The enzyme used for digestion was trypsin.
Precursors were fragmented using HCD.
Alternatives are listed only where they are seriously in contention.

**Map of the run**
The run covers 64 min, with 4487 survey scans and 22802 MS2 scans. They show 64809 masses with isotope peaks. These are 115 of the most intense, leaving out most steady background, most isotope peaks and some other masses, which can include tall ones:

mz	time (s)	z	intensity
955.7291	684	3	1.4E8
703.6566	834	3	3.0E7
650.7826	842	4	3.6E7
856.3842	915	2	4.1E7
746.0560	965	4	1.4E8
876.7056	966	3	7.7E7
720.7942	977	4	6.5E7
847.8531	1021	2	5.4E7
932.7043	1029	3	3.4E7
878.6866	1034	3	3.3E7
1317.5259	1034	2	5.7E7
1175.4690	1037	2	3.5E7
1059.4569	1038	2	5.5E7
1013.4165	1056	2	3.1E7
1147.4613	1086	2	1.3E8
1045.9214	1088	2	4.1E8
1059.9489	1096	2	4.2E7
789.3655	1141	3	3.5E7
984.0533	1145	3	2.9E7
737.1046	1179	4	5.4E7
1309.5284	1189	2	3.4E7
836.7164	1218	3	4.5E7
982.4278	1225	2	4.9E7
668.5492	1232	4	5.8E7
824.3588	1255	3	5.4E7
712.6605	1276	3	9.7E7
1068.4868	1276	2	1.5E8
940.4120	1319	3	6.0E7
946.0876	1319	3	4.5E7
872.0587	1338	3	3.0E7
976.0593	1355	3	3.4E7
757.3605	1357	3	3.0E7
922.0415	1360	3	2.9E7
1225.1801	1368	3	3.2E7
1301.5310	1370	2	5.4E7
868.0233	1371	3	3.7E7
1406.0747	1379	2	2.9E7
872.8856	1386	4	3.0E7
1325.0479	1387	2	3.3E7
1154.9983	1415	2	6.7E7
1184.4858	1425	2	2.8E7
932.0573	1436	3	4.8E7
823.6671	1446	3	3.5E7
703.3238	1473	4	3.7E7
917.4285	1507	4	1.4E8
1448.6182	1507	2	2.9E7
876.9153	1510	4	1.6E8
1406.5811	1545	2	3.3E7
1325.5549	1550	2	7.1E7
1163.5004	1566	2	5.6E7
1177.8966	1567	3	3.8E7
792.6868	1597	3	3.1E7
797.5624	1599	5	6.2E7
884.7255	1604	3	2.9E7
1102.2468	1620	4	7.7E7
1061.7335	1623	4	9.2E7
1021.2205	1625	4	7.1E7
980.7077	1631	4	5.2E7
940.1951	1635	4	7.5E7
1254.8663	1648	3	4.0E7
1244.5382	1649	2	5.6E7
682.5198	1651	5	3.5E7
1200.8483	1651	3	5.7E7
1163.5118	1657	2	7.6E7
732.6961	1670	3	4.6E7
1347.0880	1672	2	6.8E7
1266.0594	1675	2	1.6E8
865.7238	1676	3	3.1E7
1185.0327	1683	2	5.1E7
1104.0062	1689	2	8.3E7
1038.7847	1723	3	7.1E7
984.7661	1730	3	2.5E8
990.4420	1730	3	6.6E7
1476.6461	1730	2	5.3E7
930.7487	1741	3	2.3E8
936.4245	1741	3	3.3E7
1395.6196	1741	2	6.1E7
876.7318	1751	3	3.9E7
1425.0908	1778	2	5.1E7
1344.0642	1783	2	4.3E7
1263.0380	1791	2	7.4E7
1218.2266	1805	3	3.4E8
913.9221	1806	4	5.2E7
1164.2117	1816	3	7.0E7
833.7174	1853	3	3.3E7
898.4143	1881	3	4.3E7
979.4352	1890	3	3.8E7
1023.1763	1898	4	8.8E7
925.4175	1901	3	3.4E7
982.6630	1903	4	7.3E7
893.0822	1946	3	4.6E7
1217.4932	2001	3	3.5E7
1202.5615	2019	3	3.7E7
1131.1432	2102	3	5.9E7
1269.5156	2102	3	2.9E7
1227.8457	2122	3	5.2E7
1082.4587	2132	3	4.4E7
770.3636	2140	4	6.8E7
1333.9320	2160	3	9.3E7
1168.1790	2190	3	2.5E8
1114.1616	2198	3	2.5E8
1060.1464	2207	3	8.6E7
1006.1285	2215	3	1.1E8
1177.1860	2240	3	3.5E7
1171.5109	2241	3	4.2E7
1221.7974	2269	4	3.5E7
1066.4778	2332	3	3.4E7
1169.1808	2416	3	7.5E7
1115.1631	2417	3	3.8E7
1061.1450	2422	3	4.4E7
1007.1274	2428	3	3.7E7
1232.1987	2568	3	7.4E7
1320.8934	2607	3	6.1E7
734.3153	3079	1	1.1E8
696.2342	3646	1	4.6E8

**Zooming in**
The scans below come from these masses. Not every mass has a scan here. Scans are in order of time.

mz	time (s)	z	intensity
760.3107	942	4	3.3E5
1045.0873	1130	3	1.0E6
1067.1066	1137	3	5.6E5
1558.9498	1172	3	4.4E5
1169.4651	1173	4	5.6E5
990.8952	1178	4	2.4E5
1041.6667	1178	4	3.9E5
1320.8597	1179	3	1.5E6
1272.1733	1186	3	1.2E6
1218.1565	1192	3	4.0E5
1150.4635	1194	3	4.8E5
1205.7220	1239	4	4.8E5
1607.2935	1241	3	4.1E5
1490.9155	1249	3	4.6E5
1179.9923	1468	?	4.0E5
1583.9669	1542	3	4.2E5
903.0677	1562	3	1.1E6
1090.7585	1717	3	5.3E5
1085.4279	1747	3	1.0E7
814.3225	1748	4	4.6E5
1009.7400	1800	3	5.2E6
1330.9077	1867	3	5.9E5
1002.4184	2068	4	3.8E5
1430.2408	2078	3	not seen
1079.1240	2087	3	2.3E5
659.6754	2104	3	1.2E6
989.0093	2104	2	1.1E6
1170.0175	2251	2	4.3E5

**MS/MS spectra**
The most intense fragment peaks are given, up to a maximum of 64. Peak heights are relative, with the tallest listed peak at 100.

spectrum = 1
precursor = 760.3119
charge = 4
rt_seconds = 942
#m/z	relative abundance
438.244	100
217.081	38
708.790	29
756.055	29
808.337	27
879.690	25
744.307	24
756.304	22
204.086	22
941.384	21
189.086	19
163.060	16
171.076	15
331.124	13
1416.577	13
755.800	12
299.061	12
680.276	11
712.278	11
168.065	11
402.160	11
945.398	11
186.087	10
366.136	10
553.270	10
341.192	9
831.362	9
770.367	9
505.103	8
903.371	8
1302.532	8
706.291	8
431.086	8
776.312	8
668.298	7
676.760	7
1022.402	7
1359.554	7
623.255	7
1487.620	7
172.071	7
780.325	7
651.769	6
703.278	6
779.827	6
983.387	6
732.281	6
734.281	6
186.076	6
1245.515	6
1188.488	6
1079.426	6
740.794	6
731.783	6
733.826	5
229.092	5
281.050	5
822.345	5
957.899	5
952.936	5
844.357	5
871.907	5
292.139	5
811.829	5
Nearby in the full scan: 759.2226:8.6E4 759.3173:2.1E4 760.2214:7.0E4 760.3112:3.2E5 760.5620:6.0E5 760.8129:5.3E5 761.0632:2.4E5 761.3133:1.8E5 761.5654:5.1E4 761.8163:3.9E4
Likeliest peptide: TDNAGDQHGGGGGGGGGAGAAGGGGGGENYDDPH[Carbamidomethyl]K
P(correct): 0.70
Marked peaks:
172.071	internal GGG
186.087	internal NA
189.086	a2
217.081	b2
229.092	internal GGGG
292.139	internal PH[Carbamidomethyl]
331.124	b3
341.192	y2
402.160	b4
438.244	y3
553.270	y4
623.255	y11^2+
651.769	y12^2+
668.298	y5
676.760	b17^2+
680.276	y13^2+
703.278	b18-H2O^2+
706.291	y33^4+
708.790	y14^2+
712.278	b18^2+
731.783	b19-H2O^2+
732.281	b19-NH3^2+
740.794	b19^2+
744.307	y15^2+
755.800	p-H2O^4+
756.055	p-NH3^4+
756.304	p-NH3^4+ 13C
776.312	b20^2+
779.827	y16^2+
780.325	y16^2+ 13C
808.337	y17^2+
811.829	b21^2+
822.345	y29^3+
831.362	y6
879.690	y31^3+
903.371	y32^3+
941.384	y33^3+
945.398	y7
957.899	y22^2+
1188.488	y10
1245.515	y11
1302.532	y12
1359.554	y13
1416.577	y14
1487.620	y15

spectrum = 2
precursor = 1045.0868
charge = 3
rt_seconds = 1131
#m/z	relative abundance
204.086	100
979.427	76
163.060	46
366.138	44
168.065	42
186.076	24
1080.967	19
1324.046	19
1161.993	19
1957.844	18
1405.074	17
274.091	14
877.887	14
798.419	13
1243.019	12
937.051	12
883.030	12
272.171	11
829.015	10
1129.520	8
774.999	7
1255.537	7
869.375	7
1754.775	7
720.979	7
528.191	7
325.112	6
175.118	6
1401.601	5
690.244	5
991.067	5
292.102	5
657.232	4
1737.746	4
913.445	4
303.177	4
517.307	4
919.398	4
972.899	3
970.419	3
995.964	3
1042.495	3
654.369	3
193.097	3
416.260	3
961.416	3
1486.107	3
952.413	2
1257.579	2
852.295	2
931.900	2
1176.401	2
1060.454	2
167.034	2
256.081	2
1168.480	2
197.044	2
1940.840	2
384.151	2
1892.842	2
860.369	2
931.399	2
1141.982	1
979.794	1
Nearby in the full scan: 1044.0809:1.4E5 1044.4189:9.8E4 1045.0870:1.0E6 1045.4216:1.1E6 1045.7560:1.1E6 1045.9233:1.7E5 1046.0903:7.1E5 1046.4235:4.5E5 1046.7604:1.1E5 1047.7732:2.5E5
Likeliest peptide: GYYNQSEDGSHTLQR, glycosylated (about 1378 Da of glycan, composition uncertain)
P(correct): 0.90
Marked peaks:
168.065	oxonium HexNAc-2H2O
175.118	y1
186.076	oxonium HexNAc-H2O
193.097	a2
204.086	oxonium HexNAc
303.177	y2
366.138	oxonium HexHexNAc
384.151	b3
416.260	y3
517.307	y4
528.191	oxonium Hex2HexNAc
654.369	y5
720.979	Y2^3+
774.999	Y3^3+
798.419	y7
829.015	Y4^3+
877.887	Y0^2+
883.030	Y5^3+
913.445	y8
979.427	Y1^2+
1042.495	y9
1080.967	Y2^2+
1129.520	y10
1161.993	Y3^2+
1243.019	Y4^2+
1257.579	y11
1324.046	Y5^2+
1754.775	Y0
1957.844	Y1

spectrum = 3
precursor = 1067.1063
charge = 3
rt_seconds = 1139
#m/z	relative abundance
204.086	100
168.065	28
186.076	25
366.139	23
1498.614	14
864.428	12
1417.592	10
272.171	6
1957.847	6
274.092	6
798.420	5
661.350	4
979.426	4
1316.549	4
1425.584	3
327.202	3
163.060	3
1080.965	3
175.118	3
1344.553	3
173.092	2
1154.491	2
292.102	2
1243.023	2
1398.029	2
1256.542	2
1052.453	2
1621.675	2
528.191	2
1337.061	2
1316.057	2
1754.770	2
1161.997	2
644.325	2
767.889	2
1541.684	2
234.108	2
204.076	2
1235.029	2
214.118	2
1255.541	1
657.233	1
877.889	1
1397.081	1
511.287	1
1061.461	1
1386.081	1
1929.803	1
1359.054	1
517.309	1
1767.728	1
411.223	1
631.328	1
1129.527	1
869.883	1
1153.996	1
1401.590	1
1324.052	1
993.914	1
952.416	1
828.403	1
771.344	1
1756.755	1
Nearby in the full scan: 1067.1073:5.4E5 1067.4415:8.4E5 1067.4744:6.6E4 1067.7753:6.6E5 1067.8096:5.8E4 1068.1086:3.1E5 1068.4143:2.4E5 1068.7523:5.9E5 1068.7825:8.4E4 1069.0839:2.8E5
Likeliest peptide: GYYNQSEDGSHTLQR, glycosylated (about 1445 Da of glycan, composition uncertain)
P(correct): 0.90
Marked peaks:
168.065	oxonium HexNAc-2H2O
175.118	y1
186.076	oxonium HexNAc-H2O
204.086	oxonium HexNAc
366.139	oxonium HexHexNAc
517.309	y4
528.191	oxonium Hex2HexNAc
798.420	y7
877.889	Y0^2+
979.426	Y1^2+
1052.453	Y1+Fuc^2+
1080.965	Y2^2+
1129.527	y10
1153.996	Y2+Fuc^2+
1154.491	Y2+Fuc^2+ 13C
1161.997	Y3^2+
1243.023	Y4^2+
1324.052	Y5^2+
1754.770	Y0
1957.847	Y1

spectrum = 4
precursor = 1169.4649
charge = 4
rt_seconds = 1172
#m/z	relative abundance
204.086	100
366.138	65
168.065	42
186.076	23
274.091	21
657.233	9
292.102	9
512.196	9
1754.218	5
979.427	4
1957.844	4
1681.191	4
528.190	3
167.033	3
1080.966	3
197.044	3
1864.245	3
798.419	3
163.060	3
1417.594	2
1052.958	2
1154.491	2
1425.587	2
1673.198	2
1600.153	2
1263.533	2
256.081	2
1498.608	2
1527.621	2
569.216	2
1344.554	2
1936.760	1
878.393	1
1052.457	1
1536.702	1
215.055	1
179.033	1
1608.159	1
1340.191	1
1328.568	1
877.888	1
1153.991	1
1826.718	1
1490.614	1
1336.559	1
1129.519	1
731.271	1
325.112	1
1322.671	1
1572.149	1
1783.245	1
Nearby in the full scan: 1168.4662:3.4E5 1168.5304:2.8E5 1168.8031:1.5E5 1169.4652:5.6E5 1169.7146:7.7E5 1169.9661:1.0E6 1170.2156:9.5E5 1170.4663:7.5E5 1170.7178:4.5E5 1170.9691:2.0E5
Likeliest peptide: no reliable match

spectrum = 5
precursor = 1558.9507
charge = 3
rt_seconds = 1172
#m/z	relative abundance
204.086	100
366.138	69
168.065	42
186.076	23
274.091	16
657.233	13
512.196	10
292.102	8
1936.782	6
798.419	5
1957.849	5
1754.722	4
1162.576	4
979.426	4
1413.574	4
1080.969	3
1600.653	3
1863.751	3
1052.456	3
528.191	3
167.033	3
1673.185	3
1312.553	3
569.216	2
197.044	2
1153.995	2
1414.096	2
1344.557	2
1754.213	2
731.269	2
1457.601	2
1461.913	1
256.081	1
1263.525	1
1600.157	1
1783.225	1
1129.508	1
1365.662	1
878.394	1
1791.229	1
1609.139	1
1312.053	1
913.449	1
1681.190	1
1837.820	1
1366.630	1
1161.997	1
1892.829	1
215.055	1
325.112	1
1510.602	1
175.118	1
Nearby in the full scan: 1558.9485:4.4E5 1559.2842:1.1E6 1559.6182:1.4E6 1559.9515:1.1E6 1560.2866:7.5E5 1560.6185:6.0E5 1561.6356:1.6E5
Likeliest peptide: GYYN[Glycan:HexNAc6Hex6Fuc1NeuAc2]QSEDGSHTLQR at M+1
P(correct): 0.90
Marked peaks:
168.065	oxonium HexNAc-2H2O
175.118	y1
186.076	oxonium HexNAc-H2O
204.086	oxonium HexNAc
274.091	oxonium NeuAc-H2O
292.102	oxonium NeuAc
366.138	oxonium HexHexNAc
512.196	oxonium HexHexNAcFuc
528.191	oxonium Hex2HexNAc
657.233	oxonium HexHexNAcNeuAc
798.419	y7
913.449	y8
979.426	Y1^2+
1052.456	Y1+Fuc^2+
1080.969	Y2^2+
1129.508	y10
1153.995	Y2+Fuc^2+
1161.997	Y3^2+
1957.849	Y1

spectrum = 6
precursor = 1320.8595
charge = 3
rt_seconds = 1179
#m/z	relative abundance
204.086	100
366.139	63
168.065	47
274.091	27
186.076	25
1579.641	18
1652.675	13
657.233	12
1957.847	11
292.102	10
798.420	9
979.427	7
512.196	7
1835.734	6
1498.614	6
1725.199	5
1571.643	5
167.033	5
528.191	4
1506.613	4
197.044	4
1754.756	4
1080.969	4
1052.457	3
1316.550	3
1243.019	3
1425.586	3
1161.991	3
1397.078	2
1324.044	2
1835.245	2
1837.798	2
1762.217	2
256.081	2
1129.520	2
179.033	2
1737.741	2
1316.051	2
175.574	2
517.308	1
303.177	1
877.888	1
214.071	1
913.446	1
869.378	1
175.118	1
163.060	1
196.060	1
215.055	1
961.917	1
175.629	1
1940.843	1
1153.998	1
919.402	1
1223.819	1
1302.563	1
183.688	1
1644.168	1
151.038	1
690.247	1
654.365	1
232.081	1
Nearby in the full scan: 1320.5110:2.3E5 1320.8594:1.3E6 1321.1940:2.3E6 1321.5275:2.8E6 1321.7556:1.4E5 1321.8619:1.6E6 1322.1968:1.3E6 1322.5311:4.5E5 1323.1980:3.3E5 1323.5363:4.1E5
Likeliest peptide: GYYNQSEDGSHTLQR plus an N-glycan near 2206 Da; its composition is open
P(correct): 0.90
Marked peaks:
168.065	oxonium HexNAc-2H2O
175.118	y1
186.076	oxonium HexNAc-H2O
204.086	oxonium HexNAc
274.091	oxonium NeuAc-H2O
292.102	oxonium NeuAc
303.177	y2
366.139	oxonium HexHexNAc
512.196	oxonium HexHexNAcFuc
517.308	y4
528.191	oxonium Hex2HexNAc
654.365	y5
657.233	oxonium HexHexNAcNeuAc
798.420	y7
877.888	Y0^2+
913.446	y8
979.427	Y1^2+
1052.457	Y1+Fuc^2+
1080.969	Y2^2+
1129.520	y10
1153.998	Y2+Fuc^2+
1161.991	Y3^2+
1243.019	Y4^2+
1324.044	Y5^2+
1754.756	Y0
1957.847	Y1

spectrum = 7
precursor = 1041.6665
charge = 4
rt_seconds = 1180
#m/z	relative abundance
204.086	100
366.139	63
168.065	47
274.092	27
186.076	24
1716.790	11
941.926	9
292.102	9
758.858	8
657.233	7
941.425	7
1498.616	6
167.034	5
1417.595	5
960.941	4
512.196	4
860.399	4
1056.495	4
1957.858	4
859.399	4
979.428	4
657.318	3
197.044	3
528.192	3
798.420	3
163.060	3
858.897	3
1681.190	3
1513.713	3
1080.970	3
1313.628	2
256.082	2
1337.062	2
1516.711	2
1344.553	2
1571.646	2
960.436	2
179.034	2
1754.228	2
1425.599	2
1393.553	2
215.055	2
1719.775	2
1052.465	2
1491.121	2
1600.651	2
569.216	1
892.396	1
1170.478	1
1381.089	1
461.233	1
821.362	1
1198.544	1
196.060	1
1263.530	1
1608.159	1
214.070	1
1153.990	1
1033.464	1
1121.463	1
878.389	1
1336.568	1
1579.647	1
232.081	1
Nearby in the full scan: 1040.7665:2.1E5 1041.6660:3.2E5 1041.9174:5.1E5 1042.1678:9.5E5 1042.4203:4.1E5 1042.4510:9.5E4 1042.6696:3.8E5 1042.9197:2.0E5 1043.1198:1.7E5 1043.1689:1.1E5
Likeliest peptide: unassigned

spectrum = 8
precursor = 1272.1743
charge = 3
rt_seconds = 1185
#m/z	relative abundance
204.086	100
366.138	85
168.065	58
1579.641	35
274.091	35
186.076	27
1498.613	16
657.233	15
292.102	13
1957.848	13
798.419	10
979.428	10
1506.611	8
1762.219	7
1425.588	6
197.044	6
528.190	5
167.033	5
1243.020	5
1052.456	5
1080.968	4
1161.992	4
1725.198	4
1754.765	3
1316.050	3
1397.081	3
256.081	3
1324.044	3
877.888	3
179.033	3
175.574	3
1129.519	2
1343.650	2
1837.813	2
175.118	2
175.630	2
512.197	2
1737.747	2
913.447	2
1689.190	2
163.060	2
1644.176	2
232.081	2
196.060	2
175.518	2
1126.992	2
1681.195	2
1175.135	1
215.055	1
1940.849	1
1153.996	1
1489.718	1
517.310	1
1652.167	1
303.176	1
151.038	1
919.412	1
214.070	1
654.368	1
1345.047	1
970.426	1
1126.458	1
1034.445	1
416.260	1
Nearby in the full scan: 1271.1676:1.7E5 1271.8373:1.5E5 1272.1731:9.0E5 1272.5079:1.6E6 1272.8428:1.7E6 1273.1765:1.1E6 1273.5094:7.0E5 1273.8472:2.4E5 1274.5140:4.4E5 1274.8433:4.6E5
Likeliest peptide: GYYN[Glycan:HexNAc4Hex5Fuc1NeuAc1]QSEDGSHTLQR
P(correct): 0.90
Marked peaks:
168.065	oxonium HexNAc-2H2O
175.118	y1
186.076	oxonium HexNAc-H2O
204.086	oxonium HexNAc
274.091	oxonium NeuAc-H2O
292.102	oxonium NeuAc
303.176	y2
366.138	oxonium HexHexNAc
416.260	y3
512.197	oxonium HexHexNAcFuc
517.310	y4
528.190	oxonium Hex2HexNAc
654.368	y5
657.233	oxonium HexHexNAcNeuAc
798.419	y7
877.888	Y0^2+
913.447	y8
979.428	Y1^2+
1052.456	Y1+Fuc^2+
1080.968	Y2^2+
1129.519	y10
1153.996	Y2+Fuc^2+
1161.992	Y3^2+
1243.020	Y4^2+
1324.044	Y5^2+
1754.765	Y0
1957.848	Y1

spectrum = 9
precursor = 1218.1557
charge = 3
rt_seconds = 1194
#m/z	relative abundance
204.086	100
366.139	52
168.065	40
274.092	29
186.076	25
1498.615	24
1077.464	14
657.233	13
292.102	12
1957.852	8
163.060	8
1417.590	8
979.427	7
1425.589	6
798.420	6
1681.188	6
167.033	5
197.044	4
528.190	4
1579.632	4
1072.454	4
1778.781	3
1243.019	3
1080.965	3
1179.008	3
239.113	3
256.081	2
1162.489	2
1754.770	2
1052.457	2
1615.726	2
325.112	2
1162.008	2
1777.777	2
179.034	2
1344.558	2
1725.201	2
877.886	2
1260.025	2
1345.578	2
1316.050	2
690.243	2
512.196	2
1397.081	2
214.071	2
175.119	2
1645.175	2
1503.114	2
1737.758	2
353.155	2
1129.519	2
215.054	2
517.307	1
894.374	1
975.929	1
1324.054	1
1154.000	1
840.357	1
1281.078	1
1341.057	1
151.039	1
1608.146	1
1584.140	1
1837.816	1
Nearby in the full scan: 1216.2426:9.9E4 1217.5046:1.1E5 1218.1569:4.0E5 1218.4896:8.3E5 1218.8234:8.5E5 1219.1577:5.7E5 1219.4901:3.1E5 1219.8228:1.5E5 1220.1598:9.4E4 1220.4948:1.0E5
Likeliest peptide: GYYN[Glycan:HexNAc4Hex4Fuc1NeuAc1]QSEDGSHTLQR
P(correct): 0.90
Marked peaks:
168.065	oxonium HexNAc-2H2O
175.119	y1
186.076	oxonium HexNAc-H2O
204.086	oxonium HexNAc
239.113	internal HT
274.092	oxonium NeuAc-H2O
292.102	oxonium NeuAc
366.139	oxonium HexHexNAc
512.196	oxonium HexHexNAcFuc
517.307	y4
528.190	oxonium Hex2HexNAc
657.233	oxonium HexHexNAcNeuAc
798.420	y7
877.886	Y0^2+
979.427	Y1^2+
1052.457	Y1+Fuc^2+
1080.965	Y2^2+
1129.519	y10
1154.000	Y2+Fuc^2+
1162.008	Y3^2+
1243.019	Y4^2+
1324.054	Y5^2+
1754.770	Y0
1957.852	Y1

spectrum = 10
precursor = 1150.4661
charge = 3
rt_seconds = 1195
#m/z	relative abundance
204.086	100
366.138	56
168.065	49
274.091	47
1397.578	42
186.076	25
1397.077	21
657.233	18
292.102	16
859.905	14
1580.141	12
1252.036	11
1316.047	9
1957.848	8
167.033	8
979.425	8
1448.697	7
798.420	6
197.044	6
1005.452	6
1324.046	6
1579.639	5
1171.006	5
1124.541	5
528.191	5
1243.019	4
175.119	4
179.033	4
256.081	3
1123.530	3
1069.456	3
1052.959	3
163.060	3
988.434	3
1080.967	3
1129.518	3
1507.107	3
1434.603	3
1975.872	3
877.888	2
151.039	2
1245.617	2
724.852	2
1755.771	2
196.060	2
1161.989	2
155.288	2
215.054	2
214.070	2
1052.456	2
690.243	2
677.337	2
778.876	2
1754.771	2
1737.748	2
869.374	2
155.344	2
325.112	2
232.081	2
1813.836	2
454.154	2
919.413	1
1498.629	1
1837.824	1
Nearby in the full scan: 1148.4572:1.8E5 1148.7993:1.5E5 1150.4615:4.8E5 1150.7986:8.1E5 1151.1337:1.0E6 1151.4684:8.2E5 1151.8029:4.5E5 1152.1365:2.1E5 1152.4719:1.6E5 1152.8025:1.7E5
Likeliest peptide: GYYN[Glycan:HexNAc3Hex4Fuc1NeuAc1]QSEDGSHTLQR
P(correct): 0.90
Marked peaks:
168.065	oxonium HexNAc-2H2O
175.119	y1
186.076	oxonium HexNAc-H2O
204.086	oxonium HexNAc
274.091	oxonium NeuAc-H2O
292.102	oxonium NeuAc
366.138	oxonium HexHexNAc
528.191	oxonium Hex2HexNAc
657.233	oxonium HexHexNAcNeuAc
798.420	y7
877.888	Y0^2+
979.425	Y1^2+
1052.456	Y1+Fuc^2+
1052.959	Y1+Fuc^2+ 13C
1080.967	Y2^2+
1129.518	y10
1161.989	Y3^2+
1243.019	Y4^2+
1324.046	Y5^2+
1434.603	b13-H2O
1754.771	Y0
1755.771	Y0 13C
1957.848	Y1

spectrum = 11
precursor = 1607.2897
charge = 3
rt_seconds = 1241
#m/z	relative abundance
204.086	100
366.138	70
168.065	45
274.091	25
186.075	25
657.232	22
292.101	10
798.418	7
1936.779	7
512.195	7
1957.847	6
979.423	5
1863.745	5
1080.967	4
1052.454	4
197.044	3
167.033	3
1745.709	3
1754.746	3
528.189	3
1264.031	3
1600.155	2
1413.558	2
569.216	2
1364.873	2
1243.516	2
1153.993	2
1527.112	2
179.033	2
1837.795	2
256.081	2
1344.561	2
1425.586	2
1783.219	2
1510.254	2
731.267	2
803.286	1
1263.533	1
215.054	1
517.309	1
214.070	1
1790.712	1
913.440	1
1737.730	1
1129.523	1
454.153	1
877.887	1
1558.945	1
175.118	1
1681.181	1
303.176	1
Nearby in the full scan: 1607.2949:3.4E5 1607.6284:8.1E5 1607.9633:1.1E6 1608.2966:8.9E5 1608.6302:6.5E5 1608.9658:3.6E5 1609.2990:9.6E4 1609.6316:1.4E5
Likeliest peptide: GYYNQSEDGSHTLQR plus an N-glycan near 3065 Da; its composition is open
P(correct): 0.90
Marked peaks:
168.065	oxonium HexNAc-2H2O
175.118	y1
186.075	oxonium HexNAc-H2O
204.086	oxonium HexNAc
274.091	oxonium NeuAc-H2O
292.101	oxonium NeuAc
303.176	y2
366.138	oxonium HexHexNAc
512.195	oxonium HexHexNAcFuc
517.309	y4
528.189	oxonium Hex2HexNAc
657.232	oxonium HexHexNAcNeuAc
798.418	y7
877.887	Y0^2+
913.440	y8
979.423	Y1^2+
1052.454	Y1+Fuc^2+
1080.967	Y2^2+
1129.523	y10
1153.993	Y2+Fuc^2+
1754.746	Y0
1957.847	Y1

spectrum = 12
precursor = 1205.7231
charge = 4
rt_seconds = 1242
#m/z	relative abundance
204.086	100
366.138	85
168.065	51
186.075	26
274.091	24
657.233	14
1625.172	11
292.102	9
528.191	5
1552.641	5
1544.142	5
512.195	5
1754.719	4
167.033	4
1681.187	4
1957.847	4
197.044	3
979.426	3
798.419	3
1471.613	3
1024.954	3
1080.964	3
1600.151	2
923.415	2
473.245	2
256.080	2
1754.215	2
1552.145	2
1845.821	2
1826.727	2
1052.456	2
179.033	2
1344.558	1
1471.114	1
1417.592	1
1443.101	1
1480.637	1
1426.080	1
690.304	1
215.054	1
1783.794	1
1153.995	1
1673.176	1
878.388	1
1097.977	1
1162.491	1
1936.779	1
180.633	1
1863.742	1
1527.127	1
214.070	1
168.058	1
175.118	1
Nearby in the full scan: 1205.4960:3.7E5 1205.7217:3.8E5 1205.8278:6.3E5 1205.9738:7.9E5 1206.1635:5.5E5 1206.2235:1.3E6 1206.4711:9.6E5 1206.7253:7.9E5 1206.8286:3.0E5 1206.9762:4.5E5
Likeliest peptide: unidentified

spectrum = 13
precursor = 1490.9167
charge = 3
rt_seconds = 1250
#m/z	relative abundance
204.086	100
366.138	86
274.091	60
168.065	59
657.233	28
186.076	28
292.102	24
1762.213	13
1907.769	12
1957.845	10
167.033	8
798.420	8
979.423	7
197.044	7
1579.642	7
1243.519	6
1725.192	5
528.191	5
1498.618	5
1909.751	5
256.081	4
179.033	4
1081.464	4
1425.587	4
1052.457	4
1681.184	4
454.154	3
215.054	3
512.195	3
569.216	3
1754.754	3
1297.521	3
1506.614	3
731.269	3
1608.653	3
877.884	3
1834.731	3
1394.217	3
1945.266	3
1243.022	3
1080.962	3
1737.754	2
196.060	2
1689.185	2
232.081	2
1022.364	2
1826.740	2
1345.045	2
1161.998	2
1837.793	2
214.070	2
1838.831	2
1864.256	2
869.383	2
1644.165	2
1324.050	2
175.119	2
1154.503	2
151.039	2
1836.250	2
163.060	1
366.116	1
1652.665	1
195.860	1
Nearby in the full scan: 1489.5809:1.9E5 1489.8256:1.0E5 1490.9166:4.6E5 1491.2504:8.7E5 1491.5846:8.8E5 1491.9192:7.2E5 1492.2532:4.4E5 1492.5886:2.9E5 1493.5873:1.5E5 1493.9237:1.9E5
Likeliest peptide: unidentified

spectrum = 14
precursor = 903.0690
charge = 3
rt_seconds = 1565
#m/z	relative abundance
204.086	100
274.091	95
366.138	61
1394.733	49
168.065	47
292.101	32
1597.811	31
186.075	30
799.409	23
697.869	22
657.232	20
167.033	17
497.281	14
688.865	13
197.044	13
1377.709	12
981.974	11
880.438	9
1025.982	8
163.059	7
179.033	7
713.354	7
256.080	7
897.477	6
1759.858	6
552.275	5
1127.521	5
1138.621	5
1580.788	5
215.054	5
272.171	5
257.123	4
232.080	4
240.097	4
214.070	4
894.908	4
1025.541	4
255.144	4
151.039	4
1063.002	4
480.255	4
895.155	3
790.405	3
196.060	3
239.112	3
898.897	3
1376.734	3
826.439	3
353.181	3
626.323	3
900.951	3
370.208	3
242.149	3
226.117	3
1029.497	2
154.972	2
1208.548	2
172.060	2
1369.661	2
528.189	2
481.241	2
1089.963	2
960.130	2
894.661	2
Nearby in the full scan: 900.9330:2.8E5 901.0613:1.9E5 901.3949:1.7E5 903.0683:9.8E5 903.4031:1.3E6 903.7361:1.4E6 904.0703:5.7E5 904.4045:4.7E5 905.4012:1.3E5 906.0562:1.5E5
Likeliest peptide: QQLQALS[Glycan:O-HexNAc2Hex2NeuAc2]EPQPR
P(correct): 0.90
Marked peaks:
168.065	oxonium HexNAc-2H2O
186.075	oxonium HexNAc-H2O
204.086	oxonium HexNAc
226.117	internal PQ
239.112	b2-H2O
240.097	b2-NH3
242.149	internal QL
255.144	y2-NH3
257.123	b2
272.171	y2
274.091	oxonium NeuAc-H2O
292.101	oxonium NeuAc
353.181	b3-NH3
366.138	oxonium HexHexNAc
370.208	b3
480.255	b4-H2O
481.241	b4-NH3
497.281	y4
528.189	oxonium Hex2HexNAc
552.275	b5-NH3
626.323	y5
657.232	oxonium HexHexNAcNeuAc
697.869	Y0^2+
713.354	y6
799.409	Y1^2+
826.439	y7
897.477	y8
1025.541	y9
1138.621	y10
1394.733	Y0
1597.811	Y1

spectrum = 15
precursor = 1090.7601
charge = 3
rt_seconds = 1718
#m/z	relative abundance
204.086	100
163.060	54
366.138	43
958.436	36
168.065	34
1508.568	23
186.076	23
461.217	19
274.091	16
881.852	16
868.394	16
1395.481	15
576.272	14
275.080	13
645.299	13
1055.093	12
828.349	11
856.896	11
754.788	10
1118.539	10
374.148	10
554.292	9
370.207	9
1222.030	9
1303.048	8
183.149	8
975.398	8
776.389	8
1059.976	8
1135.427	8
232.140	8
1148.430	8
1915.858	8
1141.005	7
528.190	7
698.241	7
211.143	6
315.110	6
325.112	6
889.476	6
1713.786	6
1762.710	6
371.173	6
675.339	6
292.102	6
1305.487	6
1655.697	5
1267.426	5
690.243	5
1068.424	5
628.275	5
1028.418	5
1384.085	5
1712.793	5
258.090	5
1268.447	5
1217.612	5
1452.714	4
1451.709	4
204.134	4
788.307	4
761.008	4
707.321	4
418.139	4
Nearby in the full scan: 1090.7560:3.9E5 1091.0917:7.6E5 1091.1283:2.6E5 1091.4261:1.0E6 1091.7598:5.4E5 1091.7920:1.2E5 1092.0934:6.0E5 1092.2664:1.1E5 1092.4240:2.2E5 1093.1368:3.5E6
Likeliest peptide: C[Carbamidomethyl]NVC[Carbamidomethyl]EC[Carbamidomethyl]HSGYQLPLC[Carbamidomethyl]QEC[Carbamidomethyl]P[Oxidation]GC[Carbamidomethyl]PSPC[Carbamidomethyl]GK
P(correct): 0.40
Marked peaks:
204.134	y2
275.080	b2
315.110	internal GC[Carbamidomethyl]P
371.173	internal PLC[Carbamidomethyl]
374.148	b3
418.139	internal C[Carbamidomethyl]QE
461.217	y4
628.275	y6-NH3
645.299	y6
698.241	b11^2+
754.788	b12^2+
788.307	y7-NH3
881.852	y15^2+
975.398	y9
1068.424	b17^2+
1135.427	y10
1148.430	b18^2+
1267.426	b10
1395.481	b11
1508.568	b12
1762.710	y15

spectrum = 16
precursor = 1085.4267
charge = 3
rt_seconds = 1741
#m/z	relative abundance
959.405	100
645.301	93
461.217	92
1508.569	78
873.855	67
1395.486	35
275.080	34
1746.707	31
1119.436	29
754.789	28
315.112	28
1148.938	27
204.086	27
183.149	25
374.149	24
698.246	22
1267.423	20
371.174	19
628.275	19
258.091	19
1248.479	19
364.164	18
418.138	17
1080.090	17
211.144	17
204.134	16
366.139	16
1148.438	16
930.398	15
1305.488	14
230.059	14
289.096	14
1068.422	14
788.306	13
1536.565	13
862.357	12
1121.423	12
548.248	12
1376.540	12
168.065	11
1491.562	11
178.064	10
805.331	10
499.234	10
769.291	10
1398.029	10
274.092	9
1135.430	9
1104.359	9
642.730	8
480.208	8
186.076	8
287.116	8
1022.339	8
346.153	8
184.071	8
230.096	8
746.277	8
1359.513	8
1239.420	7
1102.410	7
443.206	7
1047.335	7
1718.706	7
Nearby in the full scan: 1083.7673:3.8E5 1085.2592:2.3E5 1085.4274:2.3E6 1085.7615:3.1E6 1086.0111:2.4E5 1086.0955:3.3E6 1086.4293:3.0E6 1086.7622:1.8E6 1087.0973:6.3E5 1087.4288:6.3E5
Likeliest peptide: C[Carbamidomethyl]NVC[Carbamidomethyl]EC[Carbamidomethyl]HSGYQLPLC[Carbamidomethyl]QEC[Carbamidomethyl]PGC[Carbamidomethyl]PSPC[Carbamidomethyl]GK
P(correct): 0.99
Marked peaks:
183.149	internal LP-CO
204.134	y2
211.144	internal LP
230.096	internal C[Carbamidomethyl]P-CO
258.091	internal C[Carbamidomethyl]P
275.080	b2
289.096	internal C[Carbamidomethyl]Q
315.112	internal C[Carbamidomethyl]PG
346.153	a3
364.164	y3
371.174	internal PLC[Carbamidomethyl]
374.149	b3
418.138	internal C[Carbamidomethyl]QE
443.206	y4-H2O
461.217	y4
480.208	y9^2+
499.234	internal PLC[Carbamidomethyl]Q
548.248	y5
628.275	y6-NH3
645.301	y6
698.246	b11^2+
746.277	b12-NH3^2+
754.789	b12^2+
788.306	y7-NH3
805.331	y7
862.357	y8
873.855	y15^2+
930.398	y16^2+
959.405	y9
1047.335	b8
1068.422	b17^2+
1102.410	y10-NH3
1104.359	b9
1119.436	y10
1148.438	b18^2+
1148.938	b18^2+ 13C
1248.479	y11
1267.423	b10
1305.488	b21^2+
1359.513	y12-NH3
1376.540	y12
1395.486	b11
1508.569	b12
1536.565	y13
1718.706	b14
1746.707	y15

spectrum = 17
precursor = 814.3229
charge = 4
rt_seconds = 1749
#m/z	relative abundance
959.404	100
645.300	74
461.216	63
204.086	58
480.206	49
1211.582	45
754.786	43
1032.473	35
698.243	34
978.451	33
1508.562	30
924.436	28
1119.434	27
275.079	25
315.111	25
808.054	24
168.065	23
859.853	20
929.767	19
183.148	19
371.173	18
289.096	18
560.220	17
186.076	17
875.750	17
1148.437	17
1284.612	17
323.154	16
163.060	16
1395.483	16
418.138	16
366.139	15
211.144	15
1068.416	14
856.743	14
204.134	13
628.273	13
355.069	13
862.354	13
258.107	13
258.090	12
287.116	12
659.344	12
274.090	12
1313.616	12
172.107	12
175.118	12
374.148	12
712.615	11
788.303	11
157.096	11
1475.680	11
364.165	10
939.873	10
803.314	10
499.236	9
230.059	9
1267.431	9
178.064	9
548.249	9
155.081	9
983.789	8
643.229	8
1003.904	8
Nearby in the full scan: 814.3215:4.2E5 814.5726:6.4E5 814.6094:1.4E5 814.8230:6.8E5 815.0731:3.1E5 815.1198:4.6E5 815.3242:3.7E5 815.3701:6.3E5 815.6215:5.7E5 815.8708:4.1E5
Same neutral mass as scan 16, at another charge and at about the same time. The peaks in common include scan 16's y3, y4, y5, y6, y8, y9, y9^2+ and y10.
Likeliest peptide: C[Carbamidomethyl]NVC[Carbamidomethyl]EC[Carbamidomethyl]HSGYQLPLC[Carbamidomethyl]QEC[Carbamidomethyl]PGC[Carbamidomethyl]PSPC[Carbamidomethyl]GK
P(correct): 0.99
Marked peaks:
155.081	internal PG
183.148	internal LP-CO
204.134	y2
211.144	internal LP
258.090	internal C[Carbamidomethyl]P
258.107	internal QE
275.079	b2
289.096	internal C[Carbamidomethyl]Q
315.111	internal C[Carbamidomethyl]PG
323.154	y6^2+
364.165	y3
371.173	internal PLC[Carbamidomethyl]
374.148	b3
418.138	internal C[Carbamidomethyl]QE
461.216	y4
480.206	y9^2+
548.249	y5
560.220	y10^2+
628.273	y6-NH3
645.300	y6
698.243	b11^2+
754.786	b12^2+
788.303	y7-NH3
803.314	b13^2+
859.853	b14^2+
862.354	y8
939.873	b15^2+
959.404	y9
1003.904	b16^2+
1068.416	b17^2+
1119.434	y10
1148.437	b18^2+
1267.431	b10
1395.483	b11
1508.562	b12

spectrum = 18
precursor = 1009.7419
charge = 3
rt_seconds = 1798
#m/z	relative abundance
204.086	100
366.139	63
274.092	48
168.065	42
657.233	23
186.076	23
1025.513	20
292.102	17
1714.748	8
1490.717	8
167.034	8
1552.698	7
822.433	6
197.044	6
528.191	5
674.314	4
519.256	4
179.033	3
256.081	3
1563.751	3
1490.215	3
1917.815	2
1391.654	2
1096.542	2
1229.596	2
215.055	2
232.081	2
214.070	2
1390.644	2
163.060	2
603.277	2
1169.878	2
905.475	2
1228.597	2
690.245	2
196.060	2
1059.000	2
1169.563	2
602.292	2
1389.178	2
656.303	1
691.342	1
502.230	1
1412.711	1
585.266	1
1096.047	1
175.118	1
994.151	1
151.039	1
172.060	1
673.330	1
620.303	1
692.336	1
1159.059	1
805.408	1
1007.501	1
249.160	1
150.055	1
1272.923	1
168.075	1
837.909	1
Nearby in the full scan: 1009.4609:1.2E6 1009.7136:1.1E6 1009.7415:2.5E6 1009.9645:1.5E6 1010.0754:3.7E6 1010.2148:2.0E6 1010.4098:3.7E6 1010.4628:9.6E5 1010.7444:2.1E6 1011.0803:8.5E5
Likeliest peptide: no peptide assigned

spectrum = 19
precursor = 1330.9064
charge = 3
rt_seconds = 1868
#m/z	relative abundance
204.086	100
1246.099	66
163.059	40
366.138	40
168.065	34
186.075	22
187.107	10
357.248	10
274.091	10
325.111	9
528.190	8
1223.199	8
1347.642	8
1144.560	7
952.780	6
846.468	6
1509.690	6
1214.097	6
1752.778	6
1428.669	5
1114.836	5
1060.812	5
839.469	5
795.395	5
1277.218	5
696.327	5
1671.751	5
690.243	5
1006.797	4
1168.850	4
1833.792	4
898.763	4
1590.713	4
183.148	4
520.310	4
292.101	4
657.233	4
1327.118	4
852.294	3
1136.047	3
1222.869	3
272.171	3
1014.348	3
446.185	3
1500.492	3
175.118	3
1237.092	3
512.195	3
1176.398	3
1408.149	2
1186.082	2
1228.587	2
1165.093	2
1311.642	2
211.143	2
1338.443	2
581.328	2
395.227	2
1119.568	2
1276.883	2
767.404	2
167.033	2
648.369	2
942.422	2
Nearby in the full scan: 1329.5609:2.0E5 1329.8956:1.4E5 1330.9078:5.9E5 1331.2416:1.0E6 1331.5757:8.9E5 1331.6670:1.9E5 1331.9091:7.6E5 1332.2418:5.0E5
Likeliest peptide: DSSGVIHVM[Oxidation]LNGSEPTGAYPIK with an N-glycan of about 1703 Da, composition not settled
P(correct): 0.90
Marked peaks:
168.065	oxonium HexNAc-2H2O
183.148	internal PI-CO
186.075	oxonium HexNAc-H2O
204.086	oxonium HexNAc
211.143	internal PI
357.248	y3
366.138	oxonium HexHexNAc
446.185	b5
520.310	y4
528.190	oxonium Hex2HexNAc
648.369	y6
696.327	b7
767.404	a8
795.395	b8
846.468	y8
898.763	Y2^3+
942.422	b9
952.780	Y3^3+
1006.797	Y4^3+
1060.812	Y5^3+
1119.568	y11
1144.560	Y0^2+
1246.099	Y1^2+
1347.642	Y2^2+
1428.669	Y3^2+
1509.690	Y4^2+
1590.713	Y5^2+

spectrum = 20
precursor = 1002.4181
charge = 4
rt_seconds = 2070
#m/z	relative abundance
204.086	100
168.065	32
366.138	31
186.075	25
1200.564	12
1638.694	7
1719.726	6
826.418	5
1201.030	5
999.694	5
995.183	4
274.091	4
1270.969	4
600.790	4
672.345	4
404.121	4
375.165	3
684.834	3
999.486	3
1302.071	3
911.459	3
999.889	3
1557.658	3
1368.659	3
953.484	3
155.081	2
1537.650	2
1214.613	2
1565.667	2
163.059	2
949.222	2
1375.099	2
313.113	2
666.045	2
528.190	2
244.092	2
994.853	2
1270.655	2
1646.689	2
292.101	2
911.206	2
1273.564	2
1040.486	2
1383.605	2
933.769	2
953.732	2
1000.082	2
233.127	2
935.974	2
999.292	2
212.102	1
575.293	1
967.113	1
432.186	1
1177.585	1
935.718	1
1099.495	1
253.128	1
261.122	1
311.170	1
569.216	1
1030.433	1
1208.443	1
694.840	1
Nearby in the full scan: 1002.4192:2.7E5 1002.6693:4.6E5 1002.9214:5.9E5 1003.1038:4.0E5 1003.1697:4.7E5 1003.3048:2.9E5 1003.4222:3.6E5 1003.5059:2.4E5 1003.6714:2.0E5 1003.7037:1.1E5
Likeliest peptide: none found

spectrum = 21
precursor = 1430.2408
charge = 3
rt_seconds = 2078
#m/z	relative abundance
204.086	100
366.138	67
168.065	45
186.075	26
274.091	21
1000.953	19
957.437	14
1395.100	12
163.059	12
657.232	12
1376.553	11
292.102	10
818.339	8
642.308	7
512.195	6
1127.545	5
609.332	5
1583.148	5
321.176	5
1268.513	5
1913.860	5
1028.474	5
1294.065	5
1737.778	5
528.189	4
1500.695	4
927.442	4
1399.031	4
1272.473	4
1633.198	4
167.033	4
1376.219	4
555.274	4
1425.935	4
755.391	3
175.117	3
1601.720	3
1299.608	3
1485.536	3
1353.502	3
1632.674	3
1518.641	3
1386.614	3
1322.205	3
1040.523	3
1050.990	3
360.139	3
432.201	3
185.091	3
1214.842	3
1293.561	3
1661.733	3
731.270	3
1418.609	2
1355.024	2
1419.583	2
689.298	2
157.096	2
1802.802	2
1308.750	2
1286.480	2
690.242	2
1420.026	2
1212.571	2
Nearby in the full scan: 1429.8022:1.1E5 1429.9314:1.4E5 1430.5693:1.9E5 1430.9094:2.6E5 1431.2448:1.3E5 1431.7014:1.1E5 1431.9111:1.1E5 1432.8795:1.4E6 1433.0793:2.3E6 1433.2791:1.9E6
Likeliest peptide: SPYYNVSDEISFHC[Carbamidomethyl]YDGYTLR plus an N-glycan near 1703 Da; its composition is open
P(correct): 0.90
Marked peaks:
157.096	a2
168.065	oxonium HexNAc-2H2O
175.117	y1
185.091	b2
186.075	oxonium HexNAc-H2O
204.086	oxonium HexNAc
366.138	oxonium HexHexNAc
528.189	oxonium Hex2HexNAc
609.332	y5
1293.561	Y0^2+
1294.065	Y0^2+ 13C
1395.100	Y1^2+
1418.609	y11

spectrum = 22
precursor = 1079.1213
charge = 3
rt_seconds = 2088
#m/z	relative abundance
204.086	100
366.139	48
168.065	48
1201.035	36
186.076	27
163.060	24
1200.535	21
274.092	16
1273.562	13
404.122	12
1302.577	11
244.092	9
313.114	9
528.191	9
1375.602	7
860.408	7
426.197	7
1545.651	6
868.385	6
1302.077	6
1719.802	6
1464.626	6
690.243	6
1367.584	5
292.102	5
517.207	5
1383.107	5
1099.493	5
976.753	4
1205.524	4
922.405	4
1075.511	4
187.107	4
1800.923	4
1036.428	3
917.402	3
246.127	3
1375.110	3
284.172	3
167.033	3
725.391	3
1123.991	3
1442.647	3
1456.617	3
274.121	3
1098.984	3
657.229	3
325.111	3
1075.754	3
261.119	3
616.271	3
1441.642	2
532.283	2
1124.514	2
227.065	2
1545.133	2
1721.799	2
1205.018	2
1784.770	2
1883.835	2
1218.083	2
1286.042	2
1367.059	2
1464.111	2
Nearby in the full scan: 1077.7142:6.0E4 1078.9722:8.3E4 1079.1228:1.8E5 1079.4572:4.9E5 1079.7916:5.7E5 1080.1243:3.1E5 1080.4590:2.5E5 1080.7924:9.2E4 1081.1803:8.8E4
Likeliest peptide: DQC[Carbamidomethyl]IVDDITYNVNDTFHK, glycosylated (about 1038 Da of glycan, composition uncertain)
P(correct): 0.90
Marked peaks:
168.065	oxonium HexNAc-2H2O
186.076	oxonium HexNAc-H2O
204.086	oxonium HexNAc
227.065	b2-NH3
244.092	b2
246.127	internal C[Carbamidomethyl]I-CO
274.121	internal C[Carbamidomethyl]I
284.172	y2
366.139	oxonium HexHexNAc
404.122	b3
517.207	b4
528.191	oxonium Hex2HexNAc
532.283	y4
616.271	b5
868.385	Y2^3+
922.405	Y3^3+
1098.984	Y0^2+
1099.493	Y0^2+ 13C
1200.535	Y1^2+
1201.035	Y1^2+ 13C
1205.524	b10-H2O
1273.562	Y1+Fuc^2+
1302.077	Y2^2+
1302.577	Y2^2+ 13C
1375.110	Y2+Fuc^2+
1375.602	Y2+Fuc^2+ 13C
1383.107	Y3^2+
1464.111	Y4^2+
1545.133	Y5^2+

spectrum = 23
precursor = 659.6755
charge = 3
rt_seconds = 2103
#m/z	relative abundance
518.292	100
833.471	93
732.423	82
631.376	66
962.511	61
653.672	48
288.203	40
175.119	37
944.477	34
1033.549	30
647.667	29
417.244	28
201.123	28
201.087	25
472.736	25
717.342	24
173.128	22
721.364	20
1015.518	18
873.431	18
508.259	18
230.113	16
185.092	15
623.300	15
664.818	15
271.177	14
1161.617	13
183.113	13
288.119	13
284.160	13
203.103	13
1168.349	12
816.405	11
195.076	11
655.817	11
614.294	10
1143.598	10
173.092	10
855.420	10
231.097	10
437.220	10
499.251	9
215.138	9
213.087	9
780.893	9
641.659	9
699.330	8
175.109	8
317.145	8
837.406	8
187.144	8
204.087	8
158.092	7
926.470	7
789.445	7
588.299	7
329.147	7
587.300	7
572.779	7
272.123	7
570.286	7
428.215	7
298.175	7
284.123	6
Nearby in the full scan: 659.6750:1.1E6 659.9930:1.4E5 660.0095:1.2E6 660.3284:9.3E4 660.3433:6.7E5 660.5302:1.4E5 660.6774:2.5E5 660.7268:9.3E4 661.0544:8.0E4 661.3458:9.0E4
Likeliest peptide: VTTQSAEVGAAETTLTELR
P(correct): 0.99
Marked peaks:
158.092	y1-NH3
173.092	internal AE-CO
173.128	a2
175.109	internal TT-CO
175.119	y1
183.113	b2-H2O
185.092	internal TT-H2O
187.144	internal TL-CO
201.087	internal AE
201.123	b2
203.103	internal TT
213.087	internal ET-H2O
215.138	internal TL
230.113	internal TQ
231.097	internal ET
271.177	y2-NH3
272.123	internal AAE
284.160	b3-H2O
288.119	internal SAE
288.203	y2
317.145	internal TQS
329.147	internal GAAE
417.244	y3
499.251	b5-H2O
518.292	y4
570.286	b6-H2O
588.299	b6
631.376	y5
653.672	p-H2O^3+
699.330	b7-H2O
717.342	b7
732.423	y6
816.405	b8
833.471	y7
855.420	b9-H2O
873.431	b9
962.511	y8
1033.549	y9
1143.598	y11-H2O
1161.617	y11

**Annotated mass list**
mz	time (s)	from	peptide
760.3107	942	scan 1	TDNAGDQHGGGGGGGGGAGAAGGGGGGENYDDPH[Carbamidomethyl]K (uncertain)
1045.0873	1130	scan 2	GYYNQSEDGSHTLQR plus an N-glycan near 1378 Da; its composition is open
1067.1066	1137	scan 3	GYYNQSEDGSHTLQR carrying about 1445 Da of N-glycan of unsettled composition
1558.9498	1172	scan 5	GYYN[Glycan:HexNAc6Hex6Fuc1NeuAc2]QSEDGSHTLQR at M+1
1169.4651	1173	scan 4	not assigned
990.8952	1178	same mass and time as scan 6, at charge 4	GYYNQSEDGSHTLQR, glycosylated (about 2206 Da of glycan, composition uncertain)
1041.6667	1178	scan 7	not assigned
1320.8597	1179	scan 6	GYYNQSEDGSHTLQR carrying about 2206 Da of N-glycan of unsettled composition
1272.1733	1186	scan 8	GYYN[Glycan:HexNAc4Hex5Fuc1NeuAc1]QSEDGSHTLQR
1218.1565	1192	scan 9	GYYN[Glycan:HexNAc4Hex4Fuc1NeuAc1]QSEDGSHTLQR
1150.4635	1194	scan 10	GYYN[Glycan:HexNAc3Hex4Fuc1NeuAc1]QSEDGSHTLQR
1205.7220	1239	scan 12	not assigned
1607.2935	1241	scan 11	GYYNQSEDGSHTLQR carrying about 3065 Da of N-glycan of unsettled composition
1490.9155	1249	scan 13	not assigned
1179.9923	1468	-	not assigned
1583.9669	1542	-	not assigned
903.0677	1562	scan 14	QQLQALS[Glycan:O-HexNAc2Hex2NeuAc2]EPQPR
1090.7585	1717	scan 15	C[Carbamidomethyl]NVC[Carbamidomethyl]EC[Carbamidomethyl]HSGYQLPLC[Carbamidomethyl]QEC[Carbamidomethyl]P[Oxidation]GC[Carbamidomethyl]PSPC[Carbamidomethyl]GK (only a guess)
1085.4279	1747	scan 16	C[Carbamidomethyl]NVC[Carbamidomethyl]EC[Carbamidomethyl]HSGYQLPLC[Carbamidomethyl]QEC[Carbamidomethyl]PGC[Carbamidomethyl]PSPC[Carbamidomethyl]GK
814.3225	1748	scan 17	C[Carbamidomethyl]NVC[Carbamidomethyl]EC[Carbamidomethyl]HSGYQLPLC[Carbamidomethyl]QEC[Carbamidomethyl]PGC[Carbamidomethyl]PSPC[Carbamidomethyl]GK
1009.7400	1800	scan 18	not assigned
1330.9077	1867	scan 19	DSSGVIHVM[Oxidation]LNGSEPTGAYPIK with an N-glycan of about 1703 Da, composition not settled
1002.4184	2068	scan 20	not assigned
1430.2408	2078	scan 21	SPYYNVSDEISFHC[Carbamidomethyl]YDGYTLR carrying about 1703 Da of N-glycan of unsettled composition
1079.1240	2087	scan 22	DQC[Carbamidomethyl]IVDDITYNVNDTFHK with an N-glycan of about 1038 Da, composition not settled
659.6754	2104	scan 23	VTTQSAEVGAAETTLTELR
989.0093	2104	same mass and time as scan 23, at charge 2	VTTQSAEVGAAETTLTELR
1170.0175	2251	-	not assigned